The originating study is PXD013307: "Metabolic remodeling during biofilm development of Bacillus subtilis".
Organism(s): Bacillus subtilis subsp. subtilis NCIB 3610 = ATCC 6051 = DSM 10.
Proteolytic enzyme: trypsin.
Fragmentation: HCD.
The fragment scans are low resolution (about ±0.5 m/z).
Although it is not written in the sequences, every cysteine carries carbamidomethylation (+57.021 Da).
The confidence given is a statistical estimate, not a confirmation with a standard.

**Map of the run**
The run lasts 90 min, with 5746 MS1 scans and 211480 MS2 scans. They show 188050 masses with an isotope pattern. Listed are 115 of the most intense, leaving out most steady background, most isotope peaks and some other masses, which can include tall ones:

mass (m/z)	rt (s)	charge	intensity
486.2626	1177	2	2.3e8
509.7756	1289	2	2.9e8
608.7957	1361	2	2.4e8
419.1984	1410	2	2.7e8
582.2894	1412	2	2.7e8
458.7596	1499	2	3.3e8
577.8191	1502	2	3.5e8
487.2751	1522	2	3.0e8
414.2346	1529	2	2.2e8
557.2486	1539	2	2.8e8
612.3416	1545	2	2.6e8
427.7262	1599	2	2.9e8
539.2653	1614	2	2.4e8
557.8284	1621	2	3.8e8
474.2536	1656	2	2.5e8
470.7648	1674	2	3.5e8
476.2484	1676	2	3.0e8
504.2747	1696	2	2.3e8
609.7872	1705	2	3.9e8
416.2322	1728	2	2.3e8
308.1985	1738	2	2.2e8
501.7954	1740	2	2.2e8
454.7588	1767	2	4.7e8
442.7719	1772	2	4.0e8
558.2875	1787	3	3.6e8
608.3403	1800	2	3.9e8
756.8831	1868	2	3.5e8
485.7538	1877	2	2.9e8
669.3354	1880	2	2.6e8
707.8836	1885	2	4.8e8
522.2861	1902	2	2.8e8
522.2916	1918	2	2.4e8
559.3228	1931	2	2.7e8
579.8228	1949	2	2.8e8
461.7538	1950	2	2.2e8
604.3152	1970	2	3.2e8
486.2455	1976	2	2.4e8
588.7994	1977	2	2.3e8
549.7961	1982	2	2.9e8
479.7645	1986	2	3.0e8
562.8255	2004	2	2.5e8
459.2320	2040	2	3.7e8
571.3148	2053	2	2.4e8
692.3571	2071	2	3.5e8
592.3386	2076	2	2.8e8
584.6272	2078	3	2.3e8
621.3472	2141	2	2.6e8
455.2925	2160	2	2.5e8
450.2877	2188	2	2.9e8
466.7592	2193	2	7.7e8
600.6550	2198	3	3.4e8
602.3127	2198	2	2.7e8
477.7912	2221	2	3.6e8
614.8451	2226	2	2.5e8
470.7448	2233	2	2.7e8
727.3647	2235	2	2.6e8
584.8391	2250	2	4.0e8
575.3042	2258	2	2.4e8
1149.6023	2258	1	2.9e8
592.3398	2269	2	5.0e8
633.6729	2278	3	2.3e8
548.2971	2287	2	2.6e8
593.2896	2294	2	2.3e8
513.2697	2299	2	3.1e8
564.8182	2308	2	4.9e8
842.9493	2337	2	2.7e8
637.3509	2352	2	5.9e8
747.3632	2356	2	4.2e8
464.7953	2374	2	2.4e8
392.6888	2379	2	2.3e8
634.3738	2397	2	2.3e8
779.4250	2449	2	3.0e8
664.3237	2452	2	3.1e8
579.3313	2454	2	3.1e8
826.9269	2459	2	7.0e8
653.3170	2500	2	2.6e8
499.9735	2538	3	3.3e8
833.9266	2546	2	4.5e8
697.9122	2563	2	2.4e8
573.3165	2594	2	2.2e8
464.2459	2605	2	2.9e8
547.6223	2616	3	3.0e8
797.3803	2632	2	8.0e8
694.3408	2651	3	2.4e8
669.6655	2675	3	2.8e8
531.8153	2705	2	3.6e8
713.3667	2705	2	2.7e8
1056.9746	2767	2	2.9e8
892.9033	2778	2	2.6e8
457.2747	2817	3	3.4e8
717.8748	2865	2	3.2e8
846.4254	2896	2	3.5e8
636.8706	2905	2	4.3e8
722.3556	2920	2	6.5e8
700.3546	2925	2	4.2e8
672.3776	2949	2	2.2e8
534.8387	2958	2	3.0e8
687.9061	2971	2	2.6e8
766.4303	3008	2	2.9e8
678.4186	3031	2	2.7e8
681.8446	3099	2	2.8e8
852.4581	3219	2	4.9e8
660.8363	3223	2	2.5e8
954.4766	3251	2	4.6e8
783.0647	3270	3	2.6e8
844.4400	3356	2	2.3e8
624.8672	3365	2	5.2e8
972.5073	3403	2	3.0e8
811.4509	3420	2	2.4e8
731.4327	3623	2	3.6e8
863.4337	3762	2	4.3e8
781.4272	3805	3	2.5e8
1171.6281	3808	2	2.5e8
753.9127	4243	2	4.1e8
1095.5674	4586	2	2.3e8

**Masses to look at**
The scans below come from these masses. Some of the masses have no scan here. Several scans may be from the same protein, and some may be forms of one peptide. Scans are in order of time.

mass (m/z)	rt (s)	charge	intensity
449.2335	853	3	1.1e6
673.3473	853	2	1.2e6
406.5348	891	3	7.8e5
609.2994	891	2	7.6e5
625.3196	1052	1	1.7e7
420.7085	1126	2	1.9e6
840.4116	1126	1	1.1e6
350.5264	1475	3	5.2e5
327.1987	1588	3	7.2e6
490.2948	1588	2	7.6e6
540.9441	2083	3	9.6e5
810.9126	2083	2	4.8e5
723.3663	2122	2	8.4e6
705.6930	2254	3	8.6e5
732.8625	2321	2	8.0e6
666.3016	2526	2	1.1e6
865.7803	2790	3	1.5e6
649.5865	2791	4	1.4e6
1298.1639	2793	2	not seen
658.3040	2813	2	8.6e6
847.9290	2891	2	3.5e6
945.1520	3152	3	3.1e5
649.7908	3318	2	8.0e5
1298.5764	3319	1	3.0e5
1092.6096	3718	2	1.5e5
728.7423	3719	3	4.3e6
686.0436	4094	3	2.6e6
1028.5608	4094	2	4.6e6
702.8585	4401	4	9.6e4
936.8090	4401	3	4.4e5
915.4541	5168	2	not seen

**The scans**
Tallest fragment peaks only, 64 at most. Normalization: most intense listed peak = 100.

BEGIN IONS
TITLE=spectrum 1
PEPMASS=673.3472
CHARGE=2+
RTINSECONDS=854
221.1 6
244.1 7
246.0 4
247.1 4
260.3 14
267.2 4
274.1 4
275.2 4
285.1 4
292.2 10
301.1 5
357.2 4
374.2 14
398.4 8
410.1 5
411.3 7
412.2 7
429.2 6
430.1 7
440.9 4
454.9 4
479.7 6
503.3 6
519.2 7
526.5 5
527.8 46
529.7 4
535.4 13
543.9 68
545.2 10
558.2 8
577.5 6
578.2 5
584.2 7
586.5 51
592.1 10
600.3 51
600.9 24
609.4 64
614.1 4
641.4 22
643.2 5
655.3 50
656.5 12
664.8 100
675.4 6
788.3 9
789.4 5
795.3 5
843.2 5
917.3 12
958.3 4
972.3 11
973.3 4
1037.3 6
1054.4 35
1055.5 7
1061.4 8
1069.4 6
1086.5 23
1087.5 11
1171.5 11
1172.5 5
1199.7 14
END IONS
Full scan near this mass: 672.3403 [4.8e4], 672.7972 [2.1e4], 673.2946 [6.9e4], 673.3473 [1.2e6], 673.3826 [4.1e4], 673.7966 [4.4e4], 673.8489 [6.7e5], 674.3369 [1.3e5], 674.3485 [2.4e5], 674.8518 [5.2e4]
Fragment assignments:
b8++	543.9
y9++	609.4
b9++ or y9-H2O++	600.3
y8++	527.8
y8+	1054.4
b8+	1086.5
y2+	260.3
y3+	374.2
b9+	1199.7
y7+	917.3
a9+	1171.5
b7+	972.3
b8+ iso1	1087.5
b2+	292.2
y6+	788.3
b4+	558.2
b3-H2O+	411.3
y8+ iso1	1055.5
b8-NH3+	1069.4
y4+	503.3
b3+	429.2
b6+	843.2
y6+ iso1	789.4
y5-H2O+	614.1
b7+ iso1	973.3
y3-NH3+	357.2
b2-NH3+	275.2
b2-H2O+	274.1
Top hit: KYHEREENIK [confident, 99%]
Protein: Protein YwqI (ywqI, P96721)

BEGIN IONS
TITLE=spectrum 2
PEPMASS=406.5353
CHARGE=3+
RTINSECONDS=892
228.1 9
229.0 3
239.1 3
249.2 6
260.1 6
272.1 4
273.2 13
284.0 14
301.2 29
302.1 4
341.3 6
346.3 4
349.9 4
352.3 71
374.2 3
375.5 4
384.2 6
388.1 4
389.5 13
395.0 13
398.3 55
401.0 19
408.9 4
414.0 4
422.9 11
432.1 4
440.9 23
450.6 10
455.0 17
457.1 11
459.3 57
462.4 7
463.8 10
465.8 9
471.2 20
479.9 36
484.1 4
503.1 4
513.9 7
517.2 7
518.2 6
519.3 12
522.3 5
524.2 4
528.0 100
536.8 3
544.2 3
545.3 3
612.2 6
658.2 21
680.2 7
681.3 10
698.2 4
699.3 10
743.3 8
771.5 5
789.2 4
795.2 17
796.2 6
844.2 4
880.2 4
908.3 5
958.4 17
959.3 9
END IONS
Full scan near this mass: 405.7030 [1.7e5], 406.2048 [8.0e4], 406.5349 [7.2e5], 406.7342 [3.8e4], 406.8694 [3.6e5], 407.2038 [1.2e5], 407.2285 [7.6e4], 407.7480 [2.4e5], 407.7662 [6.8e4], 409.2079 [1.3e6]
Compared with scan 1, this peptide measures about 128.10 Da lighter. Shared peaks include scan 1's y2+, y3+, y4+ and y8++. Shifted by that mass, divided by the ion's charge: that scan's b3+ to 301.2 (b2+ here), b8+ to 958.4 (b7+ here), b8++ to 479.9 (b7++ here).
Fragment assignments:
y8++	528.0
y8+++	352.3
y7++	459.3
b7++	479.9
b2+	301.2
b7-NH3++ or b7-H2O++	471.2
b7+	958.4
a2+	273.2
y6++	395.0
b6++	422.9
b7+ iso1	959.3
y2+	260.1
y4+	503.1
y3+	374.2
Top hit: YHEREENIK [confident, 99%]
Protein: Protein YwqI (ywqI, P96721)

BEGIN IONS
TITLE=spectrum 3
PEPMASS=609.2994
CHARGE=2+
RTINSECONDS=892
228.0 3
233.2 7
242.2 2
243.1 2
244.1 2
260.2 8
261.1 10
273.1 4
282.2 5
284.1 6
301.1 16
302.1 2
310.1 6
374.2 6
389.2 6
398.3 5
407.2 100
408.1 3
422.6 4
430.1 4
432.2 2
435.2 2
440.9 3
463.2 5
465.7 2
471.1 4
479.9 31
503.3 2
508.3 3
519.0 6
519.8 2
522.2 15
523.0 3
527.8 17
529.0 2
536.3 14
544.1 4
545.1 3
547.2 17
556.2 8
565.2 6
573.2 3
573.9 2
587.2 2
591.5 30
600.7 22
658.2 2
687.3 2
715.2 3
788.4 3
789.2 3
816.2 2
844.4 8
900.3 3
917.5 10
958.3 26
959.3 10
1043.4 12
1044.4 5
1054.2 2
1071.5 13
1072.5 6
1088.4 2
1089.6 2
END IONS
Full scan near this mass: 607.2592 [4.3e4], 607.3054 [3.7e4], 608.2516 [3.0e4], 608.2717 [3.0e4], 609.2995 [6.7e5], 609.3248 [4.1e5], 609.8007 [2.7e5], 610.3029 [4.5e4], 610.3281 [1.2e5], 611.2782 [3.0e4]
Same neutral mass as scan 2, at another charge and at about the same time. The peaks in common include scan 2's b2+, b7+, b7++, y2+, y3+, y4+ and y8++.
Fragment assignments:
b7++	479.9
b7+	958.3
y8++	527.8
b2+	301.1
b8++	536.3
b8+	1071.5
a8+	1043.4
b7+ iso1	959.3
y7+	917.5
y2+	260.2
b6+	844.4
b8+ iso1	1072.5
y3+	374.2
b3+	430.1
a2+	273.1
b5+	715.2
y6+	788.4
y4+	503.3
a5+	687.3
y2-H2O+	242.2
Top hit: YHEREENIK [confident, 99%]
Protein: Protein YwqI (ywqI, P96721)

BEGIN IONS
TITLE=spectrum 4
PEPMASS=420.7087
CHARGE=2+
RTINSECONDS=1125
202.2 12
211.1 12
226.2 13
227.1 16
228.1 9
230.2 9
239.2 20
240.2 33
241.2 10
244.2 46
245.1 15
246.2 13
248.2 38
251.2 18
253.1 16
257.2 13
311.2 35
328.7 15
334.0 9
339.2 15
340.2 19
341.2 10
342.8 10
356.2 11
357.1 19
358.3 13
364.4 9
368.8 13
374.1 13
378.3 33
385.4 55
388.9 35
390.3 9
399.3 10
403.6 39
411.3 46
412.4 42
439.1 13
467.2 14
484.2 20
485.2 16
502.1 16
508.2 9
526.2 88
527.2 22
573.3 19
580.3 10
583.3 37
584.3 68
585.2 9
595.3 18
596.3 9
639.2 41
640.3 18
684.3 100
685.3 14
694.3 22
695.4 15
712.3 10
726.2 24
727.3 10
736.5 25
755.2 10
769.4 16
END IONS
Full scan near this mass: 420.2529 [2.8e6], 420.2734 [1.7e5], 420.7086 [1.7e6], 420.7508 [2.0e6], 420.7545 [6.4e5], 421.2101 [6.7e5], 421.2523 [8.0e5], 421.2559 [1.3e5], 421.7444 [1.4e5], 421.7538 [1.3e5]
Fragment assignments:
y4+	526.2
y3+	411.3
y5+	639.2
y2+	248.2
y6+	726.2
y4+ iso1	527.2
b6+	694.3
y5+ iso1	640.3
b2+	202.2
y6+ iso1	727.3
y2-H2O+	230.2
Top hit: NSLDYTK [confident, 99%]
Protein: Protein YwqI (ywqI, P96721)

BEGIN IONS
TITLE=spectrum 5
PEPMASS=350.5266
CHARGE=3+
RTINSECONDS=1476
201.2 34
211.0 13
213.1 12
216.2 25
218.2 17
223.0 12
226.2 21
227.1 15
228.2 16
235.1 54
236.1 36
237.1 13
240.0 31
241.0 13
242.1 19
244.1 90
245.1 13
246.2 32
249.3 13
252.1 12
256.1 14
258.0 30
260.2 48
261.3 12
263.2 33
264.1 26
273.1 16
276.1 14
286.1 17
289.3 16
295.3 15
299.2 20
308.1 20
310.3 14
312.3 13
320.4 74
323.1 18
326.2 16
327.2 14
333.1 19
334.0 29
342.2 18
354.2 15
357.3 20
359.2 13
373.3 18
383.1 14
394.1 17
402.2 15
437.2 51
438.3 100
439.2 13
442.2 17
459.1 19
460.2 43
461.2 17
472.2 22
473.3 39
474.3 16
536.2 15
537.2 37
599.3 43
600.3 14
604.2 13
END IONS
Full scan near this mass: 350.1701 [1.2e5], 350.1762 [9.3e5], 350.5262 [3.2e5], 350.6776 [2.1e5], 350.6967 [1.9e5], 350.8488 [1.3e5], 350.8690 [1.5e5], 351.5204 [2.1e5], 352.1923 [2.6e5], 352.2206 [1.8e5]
Fragment assignments: nothing assigned
Top hit: no reliable match

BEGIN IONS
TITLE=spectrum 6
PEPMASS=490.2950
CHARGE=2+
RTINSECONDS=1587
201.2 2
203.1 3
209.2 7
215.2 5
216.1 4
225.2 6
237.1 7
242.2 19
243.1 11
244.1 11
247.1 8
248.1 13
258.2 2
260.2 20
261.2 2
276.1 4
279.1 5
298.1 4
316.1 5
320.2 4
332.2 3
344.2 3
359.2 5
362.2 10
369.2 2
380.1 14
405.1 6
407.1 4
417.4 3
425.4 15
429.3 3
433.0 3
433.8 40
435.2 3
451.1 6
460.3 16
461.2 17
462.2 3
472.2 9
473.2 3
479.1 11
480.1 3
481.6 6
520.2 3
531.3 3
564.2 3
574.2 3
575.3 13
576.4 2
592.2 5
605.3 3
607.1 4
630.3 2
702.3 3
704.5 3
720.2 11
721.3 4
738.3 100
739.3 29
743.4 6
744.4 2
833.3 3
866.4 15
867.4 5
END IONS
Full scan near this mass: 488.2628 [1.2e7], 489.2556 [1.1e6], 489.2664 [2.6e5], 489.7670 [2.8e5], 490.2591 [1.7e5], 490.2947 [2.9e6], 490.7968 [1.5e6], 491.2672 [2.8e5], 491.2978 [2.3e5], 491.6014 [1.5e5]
Fragment assignments:
y6+	738.3
y7++	433.8
y6+ iso1	739.3
y2+	260.2
b2+	242.2
y4+	460.3
y7+	866.4
y5+	575.3
b6+	720.2
b2-NH3+	225.2
b3+	405.1
y3+	359.2
y7+ iso1	867.4
b6-H2O+	702.3
b4+	520.2
b7+	833.3
y5+ iso1	576.4
Top hit: LKYDTVIK [confident, 99%]
Protein: Protein YwqI (ywqI, P96721)

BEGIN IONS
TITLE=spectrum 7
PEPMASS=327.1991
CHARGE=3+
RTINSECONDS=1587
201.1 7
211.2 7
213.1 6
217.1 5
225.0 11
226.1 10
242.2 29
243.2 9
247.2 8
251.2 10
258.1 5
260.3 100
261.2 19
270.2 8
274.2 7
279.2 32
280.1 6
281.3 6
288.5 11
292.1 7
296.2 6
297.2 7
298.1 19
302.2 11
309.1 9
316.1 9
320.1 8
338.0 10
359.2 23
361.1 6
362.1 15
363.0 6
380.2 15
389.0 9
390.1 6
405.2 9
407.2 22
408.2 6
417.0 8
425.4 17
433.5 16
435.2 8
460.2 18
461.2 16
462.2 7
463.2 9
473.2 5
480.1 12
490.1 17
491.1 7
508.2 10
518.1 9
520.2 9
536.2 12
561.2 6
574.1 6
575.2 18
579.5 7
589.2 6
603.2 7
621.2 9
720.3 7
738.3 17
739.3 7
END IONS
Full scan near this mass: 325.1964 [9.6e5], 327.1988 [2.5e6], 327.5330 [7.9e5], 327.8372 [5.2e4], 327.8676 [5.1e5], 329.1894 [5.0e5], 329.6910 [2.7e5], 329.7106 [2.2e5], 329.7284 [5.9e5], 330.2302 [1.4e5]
The same neutral mass as scan 6, in a different charge state and at about the same time. Recurring here: that scan's b2+, b3+, b4+, y2+, y3+, y4+, y5+ and y6+.
Fragment assignments:
y2+	260.3
y5-H2O++	279.2
b2+	242.2
y3+	359.2
y5+	575.2
y4+	460.2
y6+	738.3
b3+	405.2
b4+	520.2
b5+	621.2
y6+ iso1	739.3
Top hit: LKYDTVIK [confident, 99%]
Protein: Protein YwqI (ywqI, P96721)

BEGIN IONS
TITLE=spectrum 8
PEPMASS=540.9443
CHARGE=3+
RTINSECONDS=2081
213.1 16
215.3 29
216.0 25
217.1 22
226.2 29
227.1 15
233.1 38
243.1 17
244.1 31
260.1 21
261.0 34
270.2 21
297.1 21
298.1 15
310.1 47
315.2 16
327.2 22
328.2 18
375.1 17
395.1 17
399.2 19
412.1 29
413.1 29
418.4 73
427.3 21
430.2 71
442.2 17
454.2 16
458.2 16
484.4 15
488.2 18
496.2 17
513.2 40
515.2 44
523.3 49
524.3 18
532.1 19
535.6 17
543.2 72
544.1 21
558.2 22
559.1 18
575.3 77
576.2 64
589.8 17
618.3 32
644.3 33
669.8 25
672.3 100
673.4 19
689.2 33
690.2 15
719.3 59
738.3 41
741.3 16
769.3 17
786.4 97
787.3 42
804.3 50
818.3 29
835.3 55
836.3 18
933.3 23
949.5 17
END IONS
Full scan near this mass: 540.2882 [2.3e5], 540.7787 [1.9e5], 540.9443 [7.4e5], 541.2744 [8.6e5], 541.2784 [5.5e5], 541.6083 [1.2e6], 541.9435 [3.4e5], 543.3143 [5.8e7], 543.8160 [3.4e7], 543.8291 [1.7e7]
Fragment assignments:
b5+	672.3
b6+	786.4
y5+	575.3
y7++	418.4
b4+	543.2
b3+	430.2
y7+	835.3
b6+ iso1	787.3
y6+	738.3
y2+	261.0
y7-NH3+	818.3
b3-NH3+	413.1
y5-NH3+ or b9-H2O++	558.2
b4+ iso1	544.1
b2+	270.2
b5+ iso1	673.4
y7+ iso1	836.3
y4+	488.2
b7++	442.2
y8+	949.5
Top hit: RLCLENPYSNLNK [confident, 99%]
Protein: Polyketide biosynthesis malonyl CoA-acyl carrier protein transacylase PksC (pksC, O34825)

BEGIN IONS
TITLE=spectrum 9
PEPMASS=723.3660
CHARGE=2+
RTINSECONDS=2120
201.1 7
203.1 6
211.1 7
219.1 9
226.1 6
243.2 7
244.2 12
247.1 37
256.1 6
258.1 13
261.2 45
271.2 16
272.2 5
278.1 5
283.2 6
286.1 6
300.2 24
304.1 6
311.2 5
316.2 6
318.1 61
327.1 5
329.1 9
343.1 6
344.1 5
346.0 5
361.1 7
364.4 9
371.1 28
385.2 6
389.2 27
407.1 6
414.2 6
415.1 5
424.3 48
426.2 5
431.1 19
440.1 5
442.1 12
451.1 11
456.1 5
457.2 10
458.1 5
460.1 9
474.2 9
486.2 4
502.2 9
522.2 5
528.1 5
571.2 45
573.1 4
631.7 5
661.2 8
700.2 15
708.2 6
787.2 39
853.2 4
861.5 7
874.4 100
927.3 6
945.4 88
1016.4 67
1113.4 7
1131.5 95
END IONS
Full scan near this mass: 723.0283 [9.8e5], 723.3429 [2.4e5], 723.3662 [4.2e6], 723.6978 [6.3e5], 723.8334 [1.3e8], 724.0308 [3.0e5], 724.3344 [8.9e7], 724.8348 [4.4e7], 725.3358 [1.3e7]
Fragment assignments:
y3+	318.1
b4+	371.1
b3+	300.2
y10++	431.1
y8+	661.2
y10+	861.5
a4+	343.1
b5+	486.2
Top hit: DALADVSIGAAGSNGK [possible, 50%]; alternatively GNVEELNSTLQNK [unlikely, 5%]
Protein: Protein YwqI (ywqI, P96721), if the peptide is right

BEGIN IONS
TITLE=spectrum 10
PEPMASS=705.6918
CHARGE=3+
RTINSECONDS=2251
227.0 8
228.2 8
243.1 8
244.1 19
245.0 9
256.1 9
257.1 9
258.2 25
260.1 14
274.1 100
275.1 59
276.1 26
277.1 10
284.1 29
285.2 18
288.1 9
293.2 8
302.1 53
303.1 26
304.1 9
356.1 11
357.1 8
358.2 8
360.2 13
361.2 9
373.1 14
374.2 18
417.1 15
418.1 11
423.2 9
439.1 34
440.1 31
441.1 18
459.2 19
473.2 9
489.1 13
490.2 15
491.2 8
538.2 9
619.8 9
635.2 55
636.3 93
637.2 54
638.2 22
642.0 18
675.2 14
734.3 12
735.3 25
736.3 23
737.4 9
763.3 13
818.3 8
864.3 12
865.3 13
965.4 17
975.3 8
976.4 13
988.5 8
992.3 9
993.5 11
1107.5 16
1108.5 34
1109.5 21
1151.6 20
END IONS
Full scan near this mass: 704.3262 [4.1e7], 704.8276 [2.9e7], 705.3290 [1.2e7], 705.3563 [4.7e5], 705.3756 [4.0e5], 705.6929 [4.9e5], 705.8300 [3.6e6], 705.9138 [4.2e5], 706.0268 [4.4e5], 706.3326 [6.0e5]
Fragment assignments: nothing assigned
Top hit: no reliable match

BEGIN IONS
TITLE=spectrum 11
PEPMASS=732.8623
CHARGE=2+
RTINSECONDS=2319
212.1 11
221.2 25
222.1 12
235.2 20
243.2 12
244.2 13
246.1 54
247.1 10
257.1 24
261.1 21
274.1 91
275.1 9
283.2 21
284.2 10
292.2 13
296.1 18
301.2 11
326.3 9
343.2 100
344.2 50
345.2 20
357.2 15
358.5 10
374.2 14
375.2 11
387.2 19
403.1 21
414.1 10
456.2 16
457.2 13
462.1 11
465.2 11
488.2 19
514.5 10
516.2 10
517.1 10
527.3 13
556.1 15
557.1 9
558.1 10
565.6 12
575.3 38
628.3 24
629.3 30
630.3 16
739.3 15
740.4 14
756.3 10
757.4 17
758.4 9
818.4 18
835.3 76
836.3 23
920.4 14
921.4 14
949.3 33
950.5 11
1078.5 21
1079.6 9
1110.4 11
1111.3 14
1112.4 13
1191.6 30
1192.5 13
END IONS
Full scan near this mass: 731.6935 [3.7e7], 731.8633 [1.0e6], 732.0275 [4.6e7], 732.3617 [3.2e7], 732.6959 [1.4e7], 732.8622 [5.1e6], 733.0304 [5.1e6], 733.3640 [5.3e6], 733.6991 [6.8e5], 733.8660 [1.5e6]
Relative to scan 8, the neutral mass is about 156.10 Da lighter. Shared peaks include scan 8's y2+, y4+, y5+, y7+ and y8+. Shifted by that mass: that scan's b3+ to 274.1 (b2+ here), b4+ to 387.2 (b3+ here), b5+ to 516.2 (b4+ here).
Fragment assignments:
b2+	274.1
y7+	835.3
a2+	246.1
y5+	575.3
y8+	949.3
y10+	1191.6
y7+ iso1	836.3
y9+	1078.5
y2+	261.1
y4+	488.2
b3+	387.2
y7-NH3+	818.4
y3-NH3+	357.2
y3+	374.2
y10+ iso1	1192.5
y2-H2O+	243.2
y8+ iso1	950.5
b4+	516.2
y9+ iso1	1079.6
Top hit: LCLENPYSNLNK [confident, 99%]
Protein: Polyketide biosynthesis malonyl CoA-acyl carrier protein transacylase PksC (pksC, O34825)

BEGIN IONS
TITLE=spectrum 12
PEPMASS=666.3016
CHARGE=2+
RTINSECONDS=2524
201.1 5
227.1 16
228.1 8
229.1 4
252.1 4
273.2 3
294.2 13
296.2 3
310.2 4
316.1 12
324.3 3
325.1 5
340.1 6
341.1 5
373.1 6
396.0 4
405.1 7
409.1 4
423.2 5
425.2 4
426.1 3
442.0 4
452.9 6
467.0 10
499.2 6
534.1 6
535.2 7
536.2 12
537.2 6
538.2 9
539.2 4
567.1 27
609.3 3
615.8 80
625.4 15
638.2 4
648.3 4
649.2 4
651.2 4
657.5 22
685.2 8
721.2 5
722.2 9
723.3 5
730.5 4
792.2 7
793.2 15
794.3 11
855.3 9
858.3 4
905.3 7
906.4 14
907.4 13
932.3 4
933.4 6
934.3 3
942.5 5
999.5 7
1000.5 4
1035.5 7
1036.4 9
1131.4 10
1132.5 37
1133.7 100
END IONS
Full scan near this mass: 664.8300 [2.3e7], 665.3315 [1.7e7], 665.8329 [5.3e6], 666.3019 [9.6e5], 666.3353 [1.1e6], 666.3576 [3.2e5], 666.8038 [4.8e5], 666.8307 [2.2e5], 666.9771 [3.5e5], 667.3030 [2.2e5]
Fragment assignments:
prec-H2O++	657.5
y2+	294.2
b3-NH3+	316.1
y7+	855.3
y4+	538.2
y5+	685.2
y9+	999.5
y3-H2O+	405.1
b6+	534.1
b4-NH3+	373.1
y3+	423.2
y8+	942.5
y9+ iso1	1000.5
y4+ iso1	539.2
Top hit: QGM[Oxidation]GSGLFDEFK [probable, 90%]
Protein: Polyketide biosynthesis malonyl CoA-acyl carrier protein transacylase PksC (pksC, O34825)

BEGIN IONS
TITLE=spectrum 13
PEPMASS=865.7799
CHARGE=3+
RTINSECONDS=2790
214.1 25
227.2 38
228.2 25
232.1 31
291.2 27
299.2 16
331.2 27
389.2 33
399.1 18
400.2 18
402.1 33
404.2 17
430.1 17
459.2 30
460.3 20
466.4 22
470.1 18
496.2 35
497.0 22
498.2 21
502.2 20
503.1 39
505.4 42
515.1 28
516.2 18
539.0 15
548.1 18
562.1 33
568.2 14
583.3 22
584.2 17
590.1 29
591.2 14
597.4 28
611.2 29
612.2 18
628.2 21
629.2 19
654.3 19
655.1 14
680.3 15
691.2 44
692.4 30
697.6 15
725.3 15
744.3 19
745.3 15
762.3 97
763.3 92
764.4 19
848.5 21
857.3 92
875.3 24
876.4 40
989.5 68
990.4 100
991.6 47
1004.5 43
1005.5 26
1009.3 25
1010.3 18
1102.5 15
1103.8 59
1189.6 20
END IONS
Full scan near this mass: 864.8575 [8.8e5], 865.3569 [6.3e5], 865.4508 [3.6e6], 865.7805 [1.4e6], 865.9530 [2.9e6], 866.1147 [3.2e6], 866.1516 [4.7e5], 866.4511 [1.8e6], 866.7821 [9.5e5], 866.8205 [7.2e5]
Fragment assignments:
b17++	990.4
y9+	1004.5
b8++	505.4
b7-H2O+	876.4
y5+	503.1
a3+	402.1
b9++	562.1
b10++	597.4
y3+	291.2
y9+ iso1	1005.5
b8+	1009.3
y11+	1189.6
y7+	744.3
b11++	654.3
b8+ iso1	1010.3
b3+	430.1
y4+	404.2
b5+	680.3
Top hit: EYHLHDVDIANVNAPYQIVISGK [confident, 99%]
Protein: Polyketide biosynthesis malonyl CoA-acyl carrier protein transacylase PksC (pksC, O34825)

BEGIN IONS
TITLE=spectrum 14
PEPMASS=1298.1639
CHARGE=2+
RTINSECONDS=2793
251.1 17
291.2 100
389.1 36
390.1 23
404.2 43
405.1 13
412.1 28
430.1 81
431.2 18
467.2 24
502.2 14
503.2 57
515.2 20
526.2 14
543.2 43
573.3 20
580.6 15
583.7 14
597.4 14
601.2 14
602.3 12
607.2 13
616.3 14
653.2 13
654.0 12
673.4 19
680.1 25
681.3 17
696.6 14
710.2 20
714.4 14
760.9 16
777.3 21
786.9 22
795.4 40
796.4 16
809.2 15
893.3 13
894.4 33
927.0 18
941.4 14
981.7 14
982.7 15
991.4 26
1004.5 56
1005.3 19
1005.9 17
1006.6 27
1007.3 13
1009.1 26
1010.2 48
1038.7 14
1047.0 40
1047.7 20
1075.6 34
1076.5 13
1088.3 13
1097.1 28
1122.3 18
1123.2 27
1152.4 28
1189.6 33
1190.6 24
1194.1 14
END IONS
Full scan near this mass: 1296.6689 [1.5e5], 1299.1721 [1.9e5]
The same neutral mass as scan 13, at another charge and at about the same time. The peaks in common include that scan's b3+, b5+, y3+, y4+, y5+, y9+ and y11+.
Fragment assignments:
y3+	291.2
b3+	430.1
y5+	503.2
y9+	1004.5
y4+	404.2
b4+	543.2
b6+	795.4
b18++	1047.0
y10+	1075.6
b7+	894.4
y11+	1189.6
b3-H2O+	412.1
b8-H2O+	991.4
b5+	680.1
y11+ iso1	1190.6
b6-H2O+	777.3
a4+	515.2
b3+ iso1	431.2
b9+	1122.3
b6+ iso1	796.4
y6+	616.3
y10+ iso1	1076.5
y4+ iso1	405.1
Top hit: EYHLHDVDIANVNAPYQIVISGK [confident, 99%]
Protein: Polyketide biosynthesis malonyl CoA-acyl carrier protein transacylase PksC (pksC, O34825)

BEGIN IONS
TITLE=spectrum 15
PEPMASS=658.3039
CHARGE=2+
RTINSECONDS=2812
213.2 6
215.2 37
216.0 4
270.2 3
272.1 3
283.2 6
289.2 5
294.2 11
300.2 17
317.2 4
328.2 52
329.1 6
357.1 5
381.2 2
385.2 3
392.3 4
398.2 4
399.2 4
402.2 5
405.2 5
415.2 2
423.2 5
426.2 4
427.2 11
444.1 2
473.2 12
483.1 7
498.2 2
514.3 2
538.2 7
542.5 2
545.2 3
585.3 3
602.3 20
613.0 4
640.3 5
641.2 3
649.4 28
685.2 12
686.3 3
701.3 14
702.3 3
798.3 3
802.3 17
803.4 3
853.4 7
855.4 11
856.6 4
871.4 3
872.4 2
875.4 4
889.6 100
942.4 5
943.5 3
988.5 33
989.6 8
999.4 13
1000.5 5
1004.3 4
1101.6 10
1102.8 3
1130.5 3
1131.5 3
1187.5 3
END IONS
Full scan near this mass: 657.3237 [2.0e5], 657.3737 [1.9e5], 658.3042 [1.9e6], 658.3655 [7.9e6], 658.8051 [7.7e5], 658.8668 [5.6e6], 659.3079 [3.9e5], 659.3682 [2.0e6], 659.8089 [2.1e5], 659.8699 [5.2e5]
Relative to scan 12, the neutral mass is about 16.00 Da lighter. Shared peaks include scan 12's y2+, y3+, y4+, y5+, y7+, y8+ and y9+.
Fragment assignments:
prec-H2O++	649.4
b3-NH3+	300.2
y9+	999.4
y5+	685.2
y7+	855.4
y2+	294.2
y4+	538.2
b4-NH3+	357.1
y8+	942.4
a3+	289.2
y3-H2O+	405.2
y3+	423.2
y9+ iso1	1000.5
b3+	317.2
b9-H2O+	875.4
b10-H2O+	1004.3
y10+	1130.5
y6+	798.3
y11+	1187.5
y8+ iso1	943.5
y10+ iso1	1131.5
y5+ iso1	686.3
b5-NH3+	444.1
Top hit: QGMGSGLFDEFK [confident, 99%]
Protein: Polyketide biosynthesis malonyl CoA-acyl carrier protein transacylase PksC (pksC, O34825)

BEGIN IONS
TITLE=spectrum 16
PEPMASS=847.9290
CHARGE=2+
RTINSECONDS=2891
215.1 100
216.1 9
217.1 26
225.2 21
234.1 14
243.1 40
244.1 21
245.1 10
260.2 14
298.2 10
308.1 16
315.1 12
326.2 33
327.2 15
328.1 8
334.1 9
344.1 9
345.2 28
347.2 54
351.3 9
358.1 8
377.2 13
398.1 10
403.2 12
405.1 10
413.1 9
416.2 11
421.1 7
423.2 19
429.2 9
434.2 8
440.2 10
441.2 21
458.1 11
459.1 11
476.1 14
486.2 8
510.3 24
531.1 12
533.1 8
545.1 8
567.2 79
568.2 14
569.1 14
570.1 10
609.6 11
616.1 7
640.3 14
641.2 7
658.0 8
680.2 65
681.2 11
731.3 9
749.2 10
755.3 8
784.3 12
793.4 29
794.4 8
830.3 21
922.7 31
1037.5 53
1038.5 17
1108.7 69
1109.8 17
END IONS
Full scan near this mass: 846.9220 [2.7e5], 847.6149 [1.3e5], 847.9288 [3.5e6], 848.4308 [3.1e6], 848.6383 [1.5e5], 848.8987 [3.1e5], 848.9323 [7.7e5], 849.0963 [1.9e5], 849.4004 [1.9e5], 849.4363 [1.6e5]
Fragment assignments:
a2+	215.1
y5+	567.2
y10+	1108.7
y6+	680.2
y3+	347.2
y9+	1037.5
b2+	243.1
b3-H2O+	326.2
y8+	922.7
y7+	793.4
y4+	510.3
b2-H2O+	225.2
b4-H2O+	441.2
y10+ iso1	1109.8
y9+ iso1	1038.5
y2+	260.2
b6-H2O+	640.3
y5+ iso1	568.2
y6+ iso1	681.2
b3+	344.1
y7+ iso1	794.4
b7-H2O+	755.3
Top hit: ELTDQADEILGYSIK [confident, 99%]
Protein: Polyketide biosynthesis malonyl CoA-acyl carrier protein transacylase PksC (pksC, O34825)

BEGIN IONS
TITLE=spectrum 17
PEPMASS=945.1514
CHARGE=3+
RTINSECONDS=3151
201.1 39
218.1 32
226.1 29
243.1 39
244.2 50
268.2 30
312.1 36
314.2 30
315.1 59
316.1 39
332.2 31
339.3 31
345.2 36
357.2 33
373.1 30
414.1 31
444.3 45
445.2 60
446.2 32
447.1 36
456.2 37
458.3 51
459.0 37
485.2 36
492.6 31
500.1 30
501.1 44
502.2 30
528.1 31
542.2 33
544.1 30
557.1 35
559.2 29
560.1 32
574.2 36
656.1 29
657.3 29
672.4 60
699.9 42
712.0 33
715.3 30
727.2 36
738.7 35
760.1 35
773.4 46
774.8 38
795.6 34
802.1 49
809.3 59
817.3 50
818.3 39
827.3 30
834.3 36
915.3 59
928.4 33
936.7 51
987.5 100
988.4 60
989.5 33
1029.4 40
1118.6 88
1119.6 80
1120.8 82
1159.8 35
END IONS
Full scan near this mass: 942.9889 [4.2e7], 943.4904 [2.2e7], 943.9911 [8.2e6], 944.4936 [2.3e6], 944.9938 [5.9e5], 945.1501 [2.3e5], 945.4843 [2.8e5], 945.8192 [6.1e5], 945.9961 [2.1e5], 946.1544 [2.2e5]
Fragment assignments:
y9+	987.5
y10+	1118.6
y9+ iso1	988.4
y4+	445.2
b13++	672.4
b16++	809.3
b8++	458.3
y7+	817.3
b15++	773.4
y15++	774.8
y5+	574.2
y2+	218.1
a3+	314.2
b6+	715.3
b2-NH3+	268.2
Top hit: KRGELMSLISNGGMAAVMGLNEEQVAK [confident, 99%]
Protein: Polyketide biosynthesis malonyl CoA-acyl carrier protein transacylase PksC (pksC, O34825)

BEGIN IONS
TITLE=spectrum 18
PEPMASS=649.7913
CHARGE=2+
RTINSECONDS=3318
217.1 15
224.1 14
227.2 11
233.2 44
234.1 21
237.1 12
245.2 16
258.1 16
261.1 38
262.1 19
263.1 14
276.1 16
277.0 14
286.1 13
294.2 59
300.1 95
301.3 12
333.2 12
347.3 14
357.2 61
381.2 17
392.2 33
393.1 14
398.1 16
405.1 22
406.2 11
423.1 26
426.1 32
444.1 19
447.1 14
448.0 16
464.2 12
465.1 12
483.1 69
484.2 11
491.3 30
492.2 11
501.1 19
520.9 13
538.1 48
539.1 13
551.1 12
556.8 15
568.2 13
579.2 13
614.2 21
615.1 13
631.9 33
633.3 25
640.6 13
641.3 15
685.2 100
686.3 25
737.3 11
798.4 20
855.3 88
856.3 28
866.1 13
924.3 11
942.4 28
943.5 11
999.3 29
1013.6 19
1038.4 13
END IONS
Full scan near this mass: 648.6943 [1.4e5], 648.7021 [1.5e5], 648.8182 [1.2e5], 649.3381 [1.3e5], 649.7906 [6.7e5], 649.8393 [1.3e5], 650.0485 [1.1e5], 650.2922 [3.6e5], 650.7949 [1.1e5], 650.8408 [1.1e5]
Relative to scan 15, this peptide measures about 17.03 Da lighter. Recurring here: that scan's y2+, y3+, y4+, y5+, y6+, y7+, y8+ and y9+. Shifted by that mass: that scan's b3+ to 300.1.
Fragment assignments:
y5+	685.2
b3+	300.1
y7+	855.3
b6-H2O+	483.1
b4+	357.2
y2+	294.2
y4+	538.1
b5-H2O+	426.1
y9+	999.3
y7+ iso1	856.3
y8+	942.4
y3+	423.1
y5+ iso1	686.3
y3-H2O+	405.1
b7+	614.2
y6+	798.4
b6+	501.1
b5+	444.1
y2-H2O+	276.1
y4+ iso1	539.1
prec-H2O++	640.6
b6-H2O+ iso1	484.2
y8+ iso1	943.5
Top hit: [Gln->pyro-Glu]-QGMGSGLFDEFK [confident, 99%]
Protein: Polyketide biosynthesis malonyl CoA-acyl carrier protein transacylase PksC (pksC, O34825)

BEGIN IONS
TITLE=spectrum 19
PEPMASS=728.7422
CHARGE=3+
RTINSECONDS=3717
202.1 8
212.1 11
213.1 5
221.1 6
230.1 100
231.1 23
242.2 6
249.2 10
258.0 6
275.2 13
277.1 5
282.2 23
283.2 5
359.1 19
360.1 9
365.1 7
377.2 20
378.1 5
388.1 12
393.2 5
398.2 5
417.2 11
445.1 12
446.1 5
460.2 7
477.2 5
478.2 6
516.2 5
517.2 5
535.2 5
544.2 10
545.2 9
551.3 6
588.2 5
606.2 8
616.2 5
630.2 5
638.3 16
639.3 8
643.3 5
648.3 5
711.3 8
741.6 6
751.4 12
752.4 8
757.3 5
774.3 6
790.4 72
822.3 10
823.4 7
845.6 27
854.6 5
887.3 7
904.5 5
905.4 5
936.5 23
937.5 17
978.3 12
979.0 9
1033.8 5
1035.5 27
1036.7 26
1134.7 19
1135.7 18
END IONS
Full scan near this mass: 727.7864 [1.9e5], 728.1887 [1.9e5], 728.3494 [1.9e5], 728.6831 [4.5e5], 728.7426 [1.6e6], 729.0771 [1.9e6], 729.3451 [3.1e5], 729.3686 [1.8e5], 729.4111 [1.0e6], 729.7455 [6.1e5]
Fragment assignments:
b2+	230.1
y14++	790.4
y9+	1035.5
y8+	936.5
b3+	377.2
b3-H2O+	359.1
y10+	1134.7
y8+ iso1	937.5
y5+	638.3
y2+	275.2
y17++	978.3
y3+	388.1
y6+	751.4
b2-H2O+	212.1
y7+	822.3
a2+	202.1
b5+	606.2
y5+ iso1	639.3
b4-H2O+	460.2
b8+	887.3
y7+ iso1	823.4
y2-NH3+	258.0
y13++	741.6
b4+	478.2
b7+	774.3
y4+	551.3
b7-NH3+	757.3
y16++	904.5
b3+ iso1	378.1
b5-H2O+	588.2
Top hit: TQFTQPALYVVNALSYLKK [confident, 99%]
Protein: Polyketide biosynthesis malonyl CoA-acyl carrier protein transacylase PksC (pksC, O34825)

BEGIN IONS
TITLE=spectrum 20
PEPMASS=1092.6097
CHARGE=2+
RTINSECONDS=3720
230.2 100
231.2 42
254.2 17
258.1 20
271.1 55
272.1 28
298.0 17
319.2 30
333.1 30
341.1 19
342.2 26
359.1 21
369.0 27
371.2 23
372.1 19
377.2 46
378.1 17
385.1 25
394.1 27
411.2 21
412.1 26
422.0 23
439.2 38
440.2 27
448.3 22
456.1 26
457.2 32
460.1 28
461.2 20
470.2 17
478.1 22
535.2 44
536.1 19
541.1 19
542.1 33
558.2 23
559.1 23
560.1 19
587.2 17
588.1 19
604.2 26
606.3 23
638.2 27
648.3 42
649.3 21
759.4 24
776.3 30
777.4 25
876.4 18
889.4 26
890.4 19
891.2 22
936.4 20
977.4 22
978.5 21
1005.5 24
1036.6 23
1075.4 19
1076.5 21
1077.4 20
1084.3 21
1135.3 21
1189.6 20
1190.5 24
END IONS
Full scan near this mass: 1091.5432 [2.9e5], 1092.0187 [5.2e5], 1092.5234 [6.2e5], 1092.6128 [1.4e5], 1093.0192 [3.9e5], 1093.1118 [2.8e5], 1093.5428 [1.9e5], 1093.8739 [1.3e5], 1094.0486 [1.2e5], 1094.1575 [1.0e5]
Same neutral mass as scan 19, at another charge and at about the same time. The peaks in common include scan 19's b2+, b3+, b4+, b5+ and y8+.
Fragment assignments:
b2+	230.2
b3+	377.2
b4-H2O+	460.1
b5+	606.3
b4+	478.1
b3-H2O+	359.1
y8+	936.4
Top hit: TQFTQPALYVVNALSYLKK [probable, 90%]
Protein: Polyketide biosynthesis malonyl CoA-acyl carrier protein transacylase PksC (pksC, O34825)

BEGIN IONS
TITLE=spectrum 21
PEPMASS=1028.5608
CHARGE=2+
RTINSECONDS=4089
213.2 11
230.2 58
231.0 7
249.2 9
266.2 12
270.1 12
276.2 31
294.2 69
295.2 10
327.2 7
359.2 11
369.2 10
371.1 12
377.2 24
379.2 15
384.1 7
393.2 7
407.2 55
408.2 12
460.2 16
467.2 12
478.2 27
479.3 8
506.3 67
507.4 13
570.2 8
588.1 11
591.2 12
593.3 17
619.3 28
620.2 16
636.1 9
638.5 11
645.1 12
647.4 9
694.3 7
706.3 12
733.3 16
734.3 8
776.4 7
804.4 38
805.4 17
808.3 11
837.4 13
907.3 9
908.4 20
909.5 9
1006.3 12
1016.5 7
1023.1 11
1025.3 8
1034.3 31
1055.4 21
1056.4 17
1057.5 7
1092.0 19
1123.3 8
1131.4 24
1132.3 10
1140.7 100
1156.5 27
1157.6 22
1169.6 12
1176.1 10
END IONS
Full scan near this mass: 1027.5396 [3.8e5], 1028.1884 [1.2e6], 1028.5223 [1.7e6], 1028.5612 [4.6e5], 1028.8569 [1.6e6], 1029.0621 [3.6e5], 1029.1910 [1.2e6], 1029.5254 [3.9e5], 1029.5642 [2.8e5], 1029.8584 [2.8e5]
Against scan 19, this peptide measures about 128.10 Da lighter. Shared peaks include scan 19's b2+, b3+ and b4+. Shifted by that mass: that scan's y7+ to 694.3 (y6+ here), y8+ to 808.3 (y7+ here), y9+ to 907.3 (y8+ here).
Fragment assignments:
b2+	230.2
b4+	478.2
b3+	377.2
b4-H2O+	460.2
y10+	1169.6
y7+	808.3
b2-NH3+	213.2
b3-H2O+	359.2
y8+	907.3
b4+ iso1	479.3
y6+	694.3
Top hit: TQFTQPALYVVNALSYLK [probable, 90%]
Protein: Polyketide biosynthesis malonyl CoA-acyl carrier protein transacylase PksC (pksC, O34825)

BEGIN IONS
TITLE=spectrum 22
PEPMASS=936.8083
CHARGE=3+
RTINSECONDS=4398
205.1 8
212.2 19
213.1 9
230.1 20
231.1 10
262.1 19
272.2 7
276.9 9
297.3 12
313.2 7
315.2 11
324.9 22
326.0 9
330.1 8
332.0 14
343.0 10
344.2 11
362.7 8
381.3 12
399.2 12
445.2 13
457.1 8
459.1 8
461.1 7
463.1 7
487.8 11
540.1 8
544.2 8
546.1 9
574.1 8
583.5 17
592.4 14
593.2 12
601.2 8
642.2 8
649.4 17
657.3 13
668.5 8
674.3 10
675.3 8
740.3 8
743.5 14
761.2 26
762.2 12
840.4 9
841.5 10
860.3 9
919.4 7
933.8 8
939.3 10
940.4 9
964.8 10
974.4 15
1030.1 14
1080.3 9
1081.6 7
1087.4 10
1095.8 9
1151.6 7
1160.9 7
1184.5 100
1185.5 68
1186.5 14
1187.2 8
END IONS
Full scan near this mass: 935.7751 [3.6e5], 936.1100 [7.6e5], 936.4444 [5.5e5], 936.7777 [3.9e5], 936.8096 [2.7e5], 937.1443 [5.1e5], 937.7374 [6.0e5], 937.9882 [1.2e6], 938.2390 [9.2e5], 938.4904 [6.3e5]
Fragment assignments:
y11+	1184.5
y11+ iso1	1185.5
y7+	761.2
b3+	230.1
y2+	262.1
y12++	649.4
y9+	974.4
y6-NH3+	657.3
y7+ iso1	762.2
y3+	399.2
y9++	487.8
a4+	315.2
y10+	1087.4
y6+	674.3
b4+	343.0
y20++	1095.8
y8+	860.3
y4+	546.1
b6-H2O+	601.2
Top hit: AASLFETMTEVTMVLPLNVSGAFHSR [confident, 99%]
Protein: Polyketide biosynthesis malonyl CoA-acyl carrier protein transacylase PksC (pksC, O34825)

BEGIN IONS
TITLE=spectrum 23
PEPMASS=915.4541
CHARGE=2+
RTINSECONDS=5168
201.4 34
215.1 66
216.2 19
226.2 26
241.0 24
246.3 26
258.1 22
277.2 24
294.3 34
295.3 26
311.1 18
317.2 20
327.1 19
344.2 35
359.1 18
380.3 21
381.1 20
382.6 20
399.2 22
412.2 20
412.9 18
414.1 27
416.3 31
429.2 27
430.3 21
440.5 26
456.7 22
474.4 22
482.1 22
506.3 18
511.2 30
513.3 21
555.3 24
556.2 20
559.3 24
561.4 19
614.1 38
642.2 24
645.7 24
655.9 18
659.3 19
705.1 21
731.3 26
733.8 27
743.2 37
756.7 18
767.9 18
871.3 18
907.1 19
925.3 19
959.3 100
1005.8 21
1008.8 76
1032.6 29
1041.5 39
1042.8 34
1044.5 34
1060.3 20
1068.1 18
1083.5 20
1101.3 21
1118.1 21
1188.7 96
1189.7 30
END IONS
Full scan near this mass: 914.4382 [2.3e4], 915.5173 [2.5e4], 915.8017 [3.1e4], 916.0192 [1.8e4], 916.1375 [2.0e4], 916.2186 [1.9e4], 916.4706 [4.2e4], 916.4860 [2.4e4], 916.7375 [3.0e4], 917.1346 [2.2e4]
Fragment assignments: nothing assigned
Top hit: unknown

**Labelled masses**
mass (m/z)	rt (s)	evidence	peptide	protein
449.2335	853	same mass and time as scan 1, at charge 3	KYHEREENIK	ywqI
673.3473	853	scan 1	KYHEREENIK	ywqI
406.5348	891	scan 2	YHEREENIK	ywqI
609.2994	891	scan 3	YHEREENIK	ywqI
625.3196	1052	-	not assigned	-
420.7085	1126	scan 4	NSLDYTK	ywqI
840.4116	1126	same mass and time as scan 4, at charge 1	NSLDYTK	ywqI
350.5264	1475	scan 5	not assigned	-
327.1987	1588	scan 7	LKYDTVIK	ywqI
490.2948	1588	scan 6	LKYDTVIK	ywqI
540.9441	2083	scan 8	RLCLENPYSNLNK	pksC
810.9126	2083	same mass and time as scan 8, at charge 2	RLCLENPYSNLNK	pksC
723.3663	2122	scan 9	DALADVSIGAAGSNGK (uncertain)	ywqI, if the peptide is right
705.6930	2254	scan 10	not assigned	-
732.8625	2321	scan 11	LCLENPYSNLNK	pksC
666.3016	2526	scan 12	QGM[Oxidation]GSGLFDEFK	pksC
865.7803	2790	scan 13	EYHLHDVDIANVNAPYQIVISGK	pksC
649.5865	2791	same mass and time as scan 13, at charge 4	EYHLHDVDIANVNAPYQIVISGK	pksC
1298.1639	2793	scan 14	EYHLHDVDIANVNAPYQIVISGK	pksC
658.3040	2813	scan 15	QGMGSGLFDEFK	pksC
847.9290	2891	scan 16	ELTDQADEILGYSIK	pksC
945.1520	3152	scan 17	KRGELMSLISNGGMAAVMGLNEEQVAK	pksC
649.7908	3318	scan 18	[Gln->pyro-Glu]-QGMGSGLFDEFK	pksC
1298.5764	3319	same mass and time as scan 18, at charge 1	[Gln->pyro-Glu]-QGMGSGLFDEFK	pksC
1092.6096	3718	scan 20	TQFTQPALYVVNALSYLKK	pksC
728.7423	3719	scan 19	TQFTQPALYVVNALSYLKK	pksC
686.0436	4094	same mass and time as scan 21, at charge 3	TQFTQPALYVVNALSYLK	pksC
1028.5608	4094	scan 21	TQFTQPALYVVNALSYLK	pksC
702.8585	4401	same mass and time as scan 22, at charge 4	AASLFETMTEVTMVLPLNVSGAFHSR	pksC
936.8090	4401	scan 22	AASLFETMTEVTMVLPLNVSGAFHSR	pksC
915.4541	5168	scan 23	not assigned	-

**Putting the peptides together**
- Scans 1, 2, 3, 4, 6 and 7: 4 peptides of Protein YwqI (ywqI, P96721). These scans cover residues 6-13 and 36-52 of its 86 residues. Scan 9 may belong here too.
- Scans 8, 11, 12, 13, 14, 15, 16, 17, 18, 19, 20, 21 and 22: 9 peptides of Polyketide biosynthesis malonyl CoA-acyl carrier protein transacylase PksC (pksC, O34825). These scans cover residues 14-72, 111-137, 141-163 and 170-195 of its 288 residues.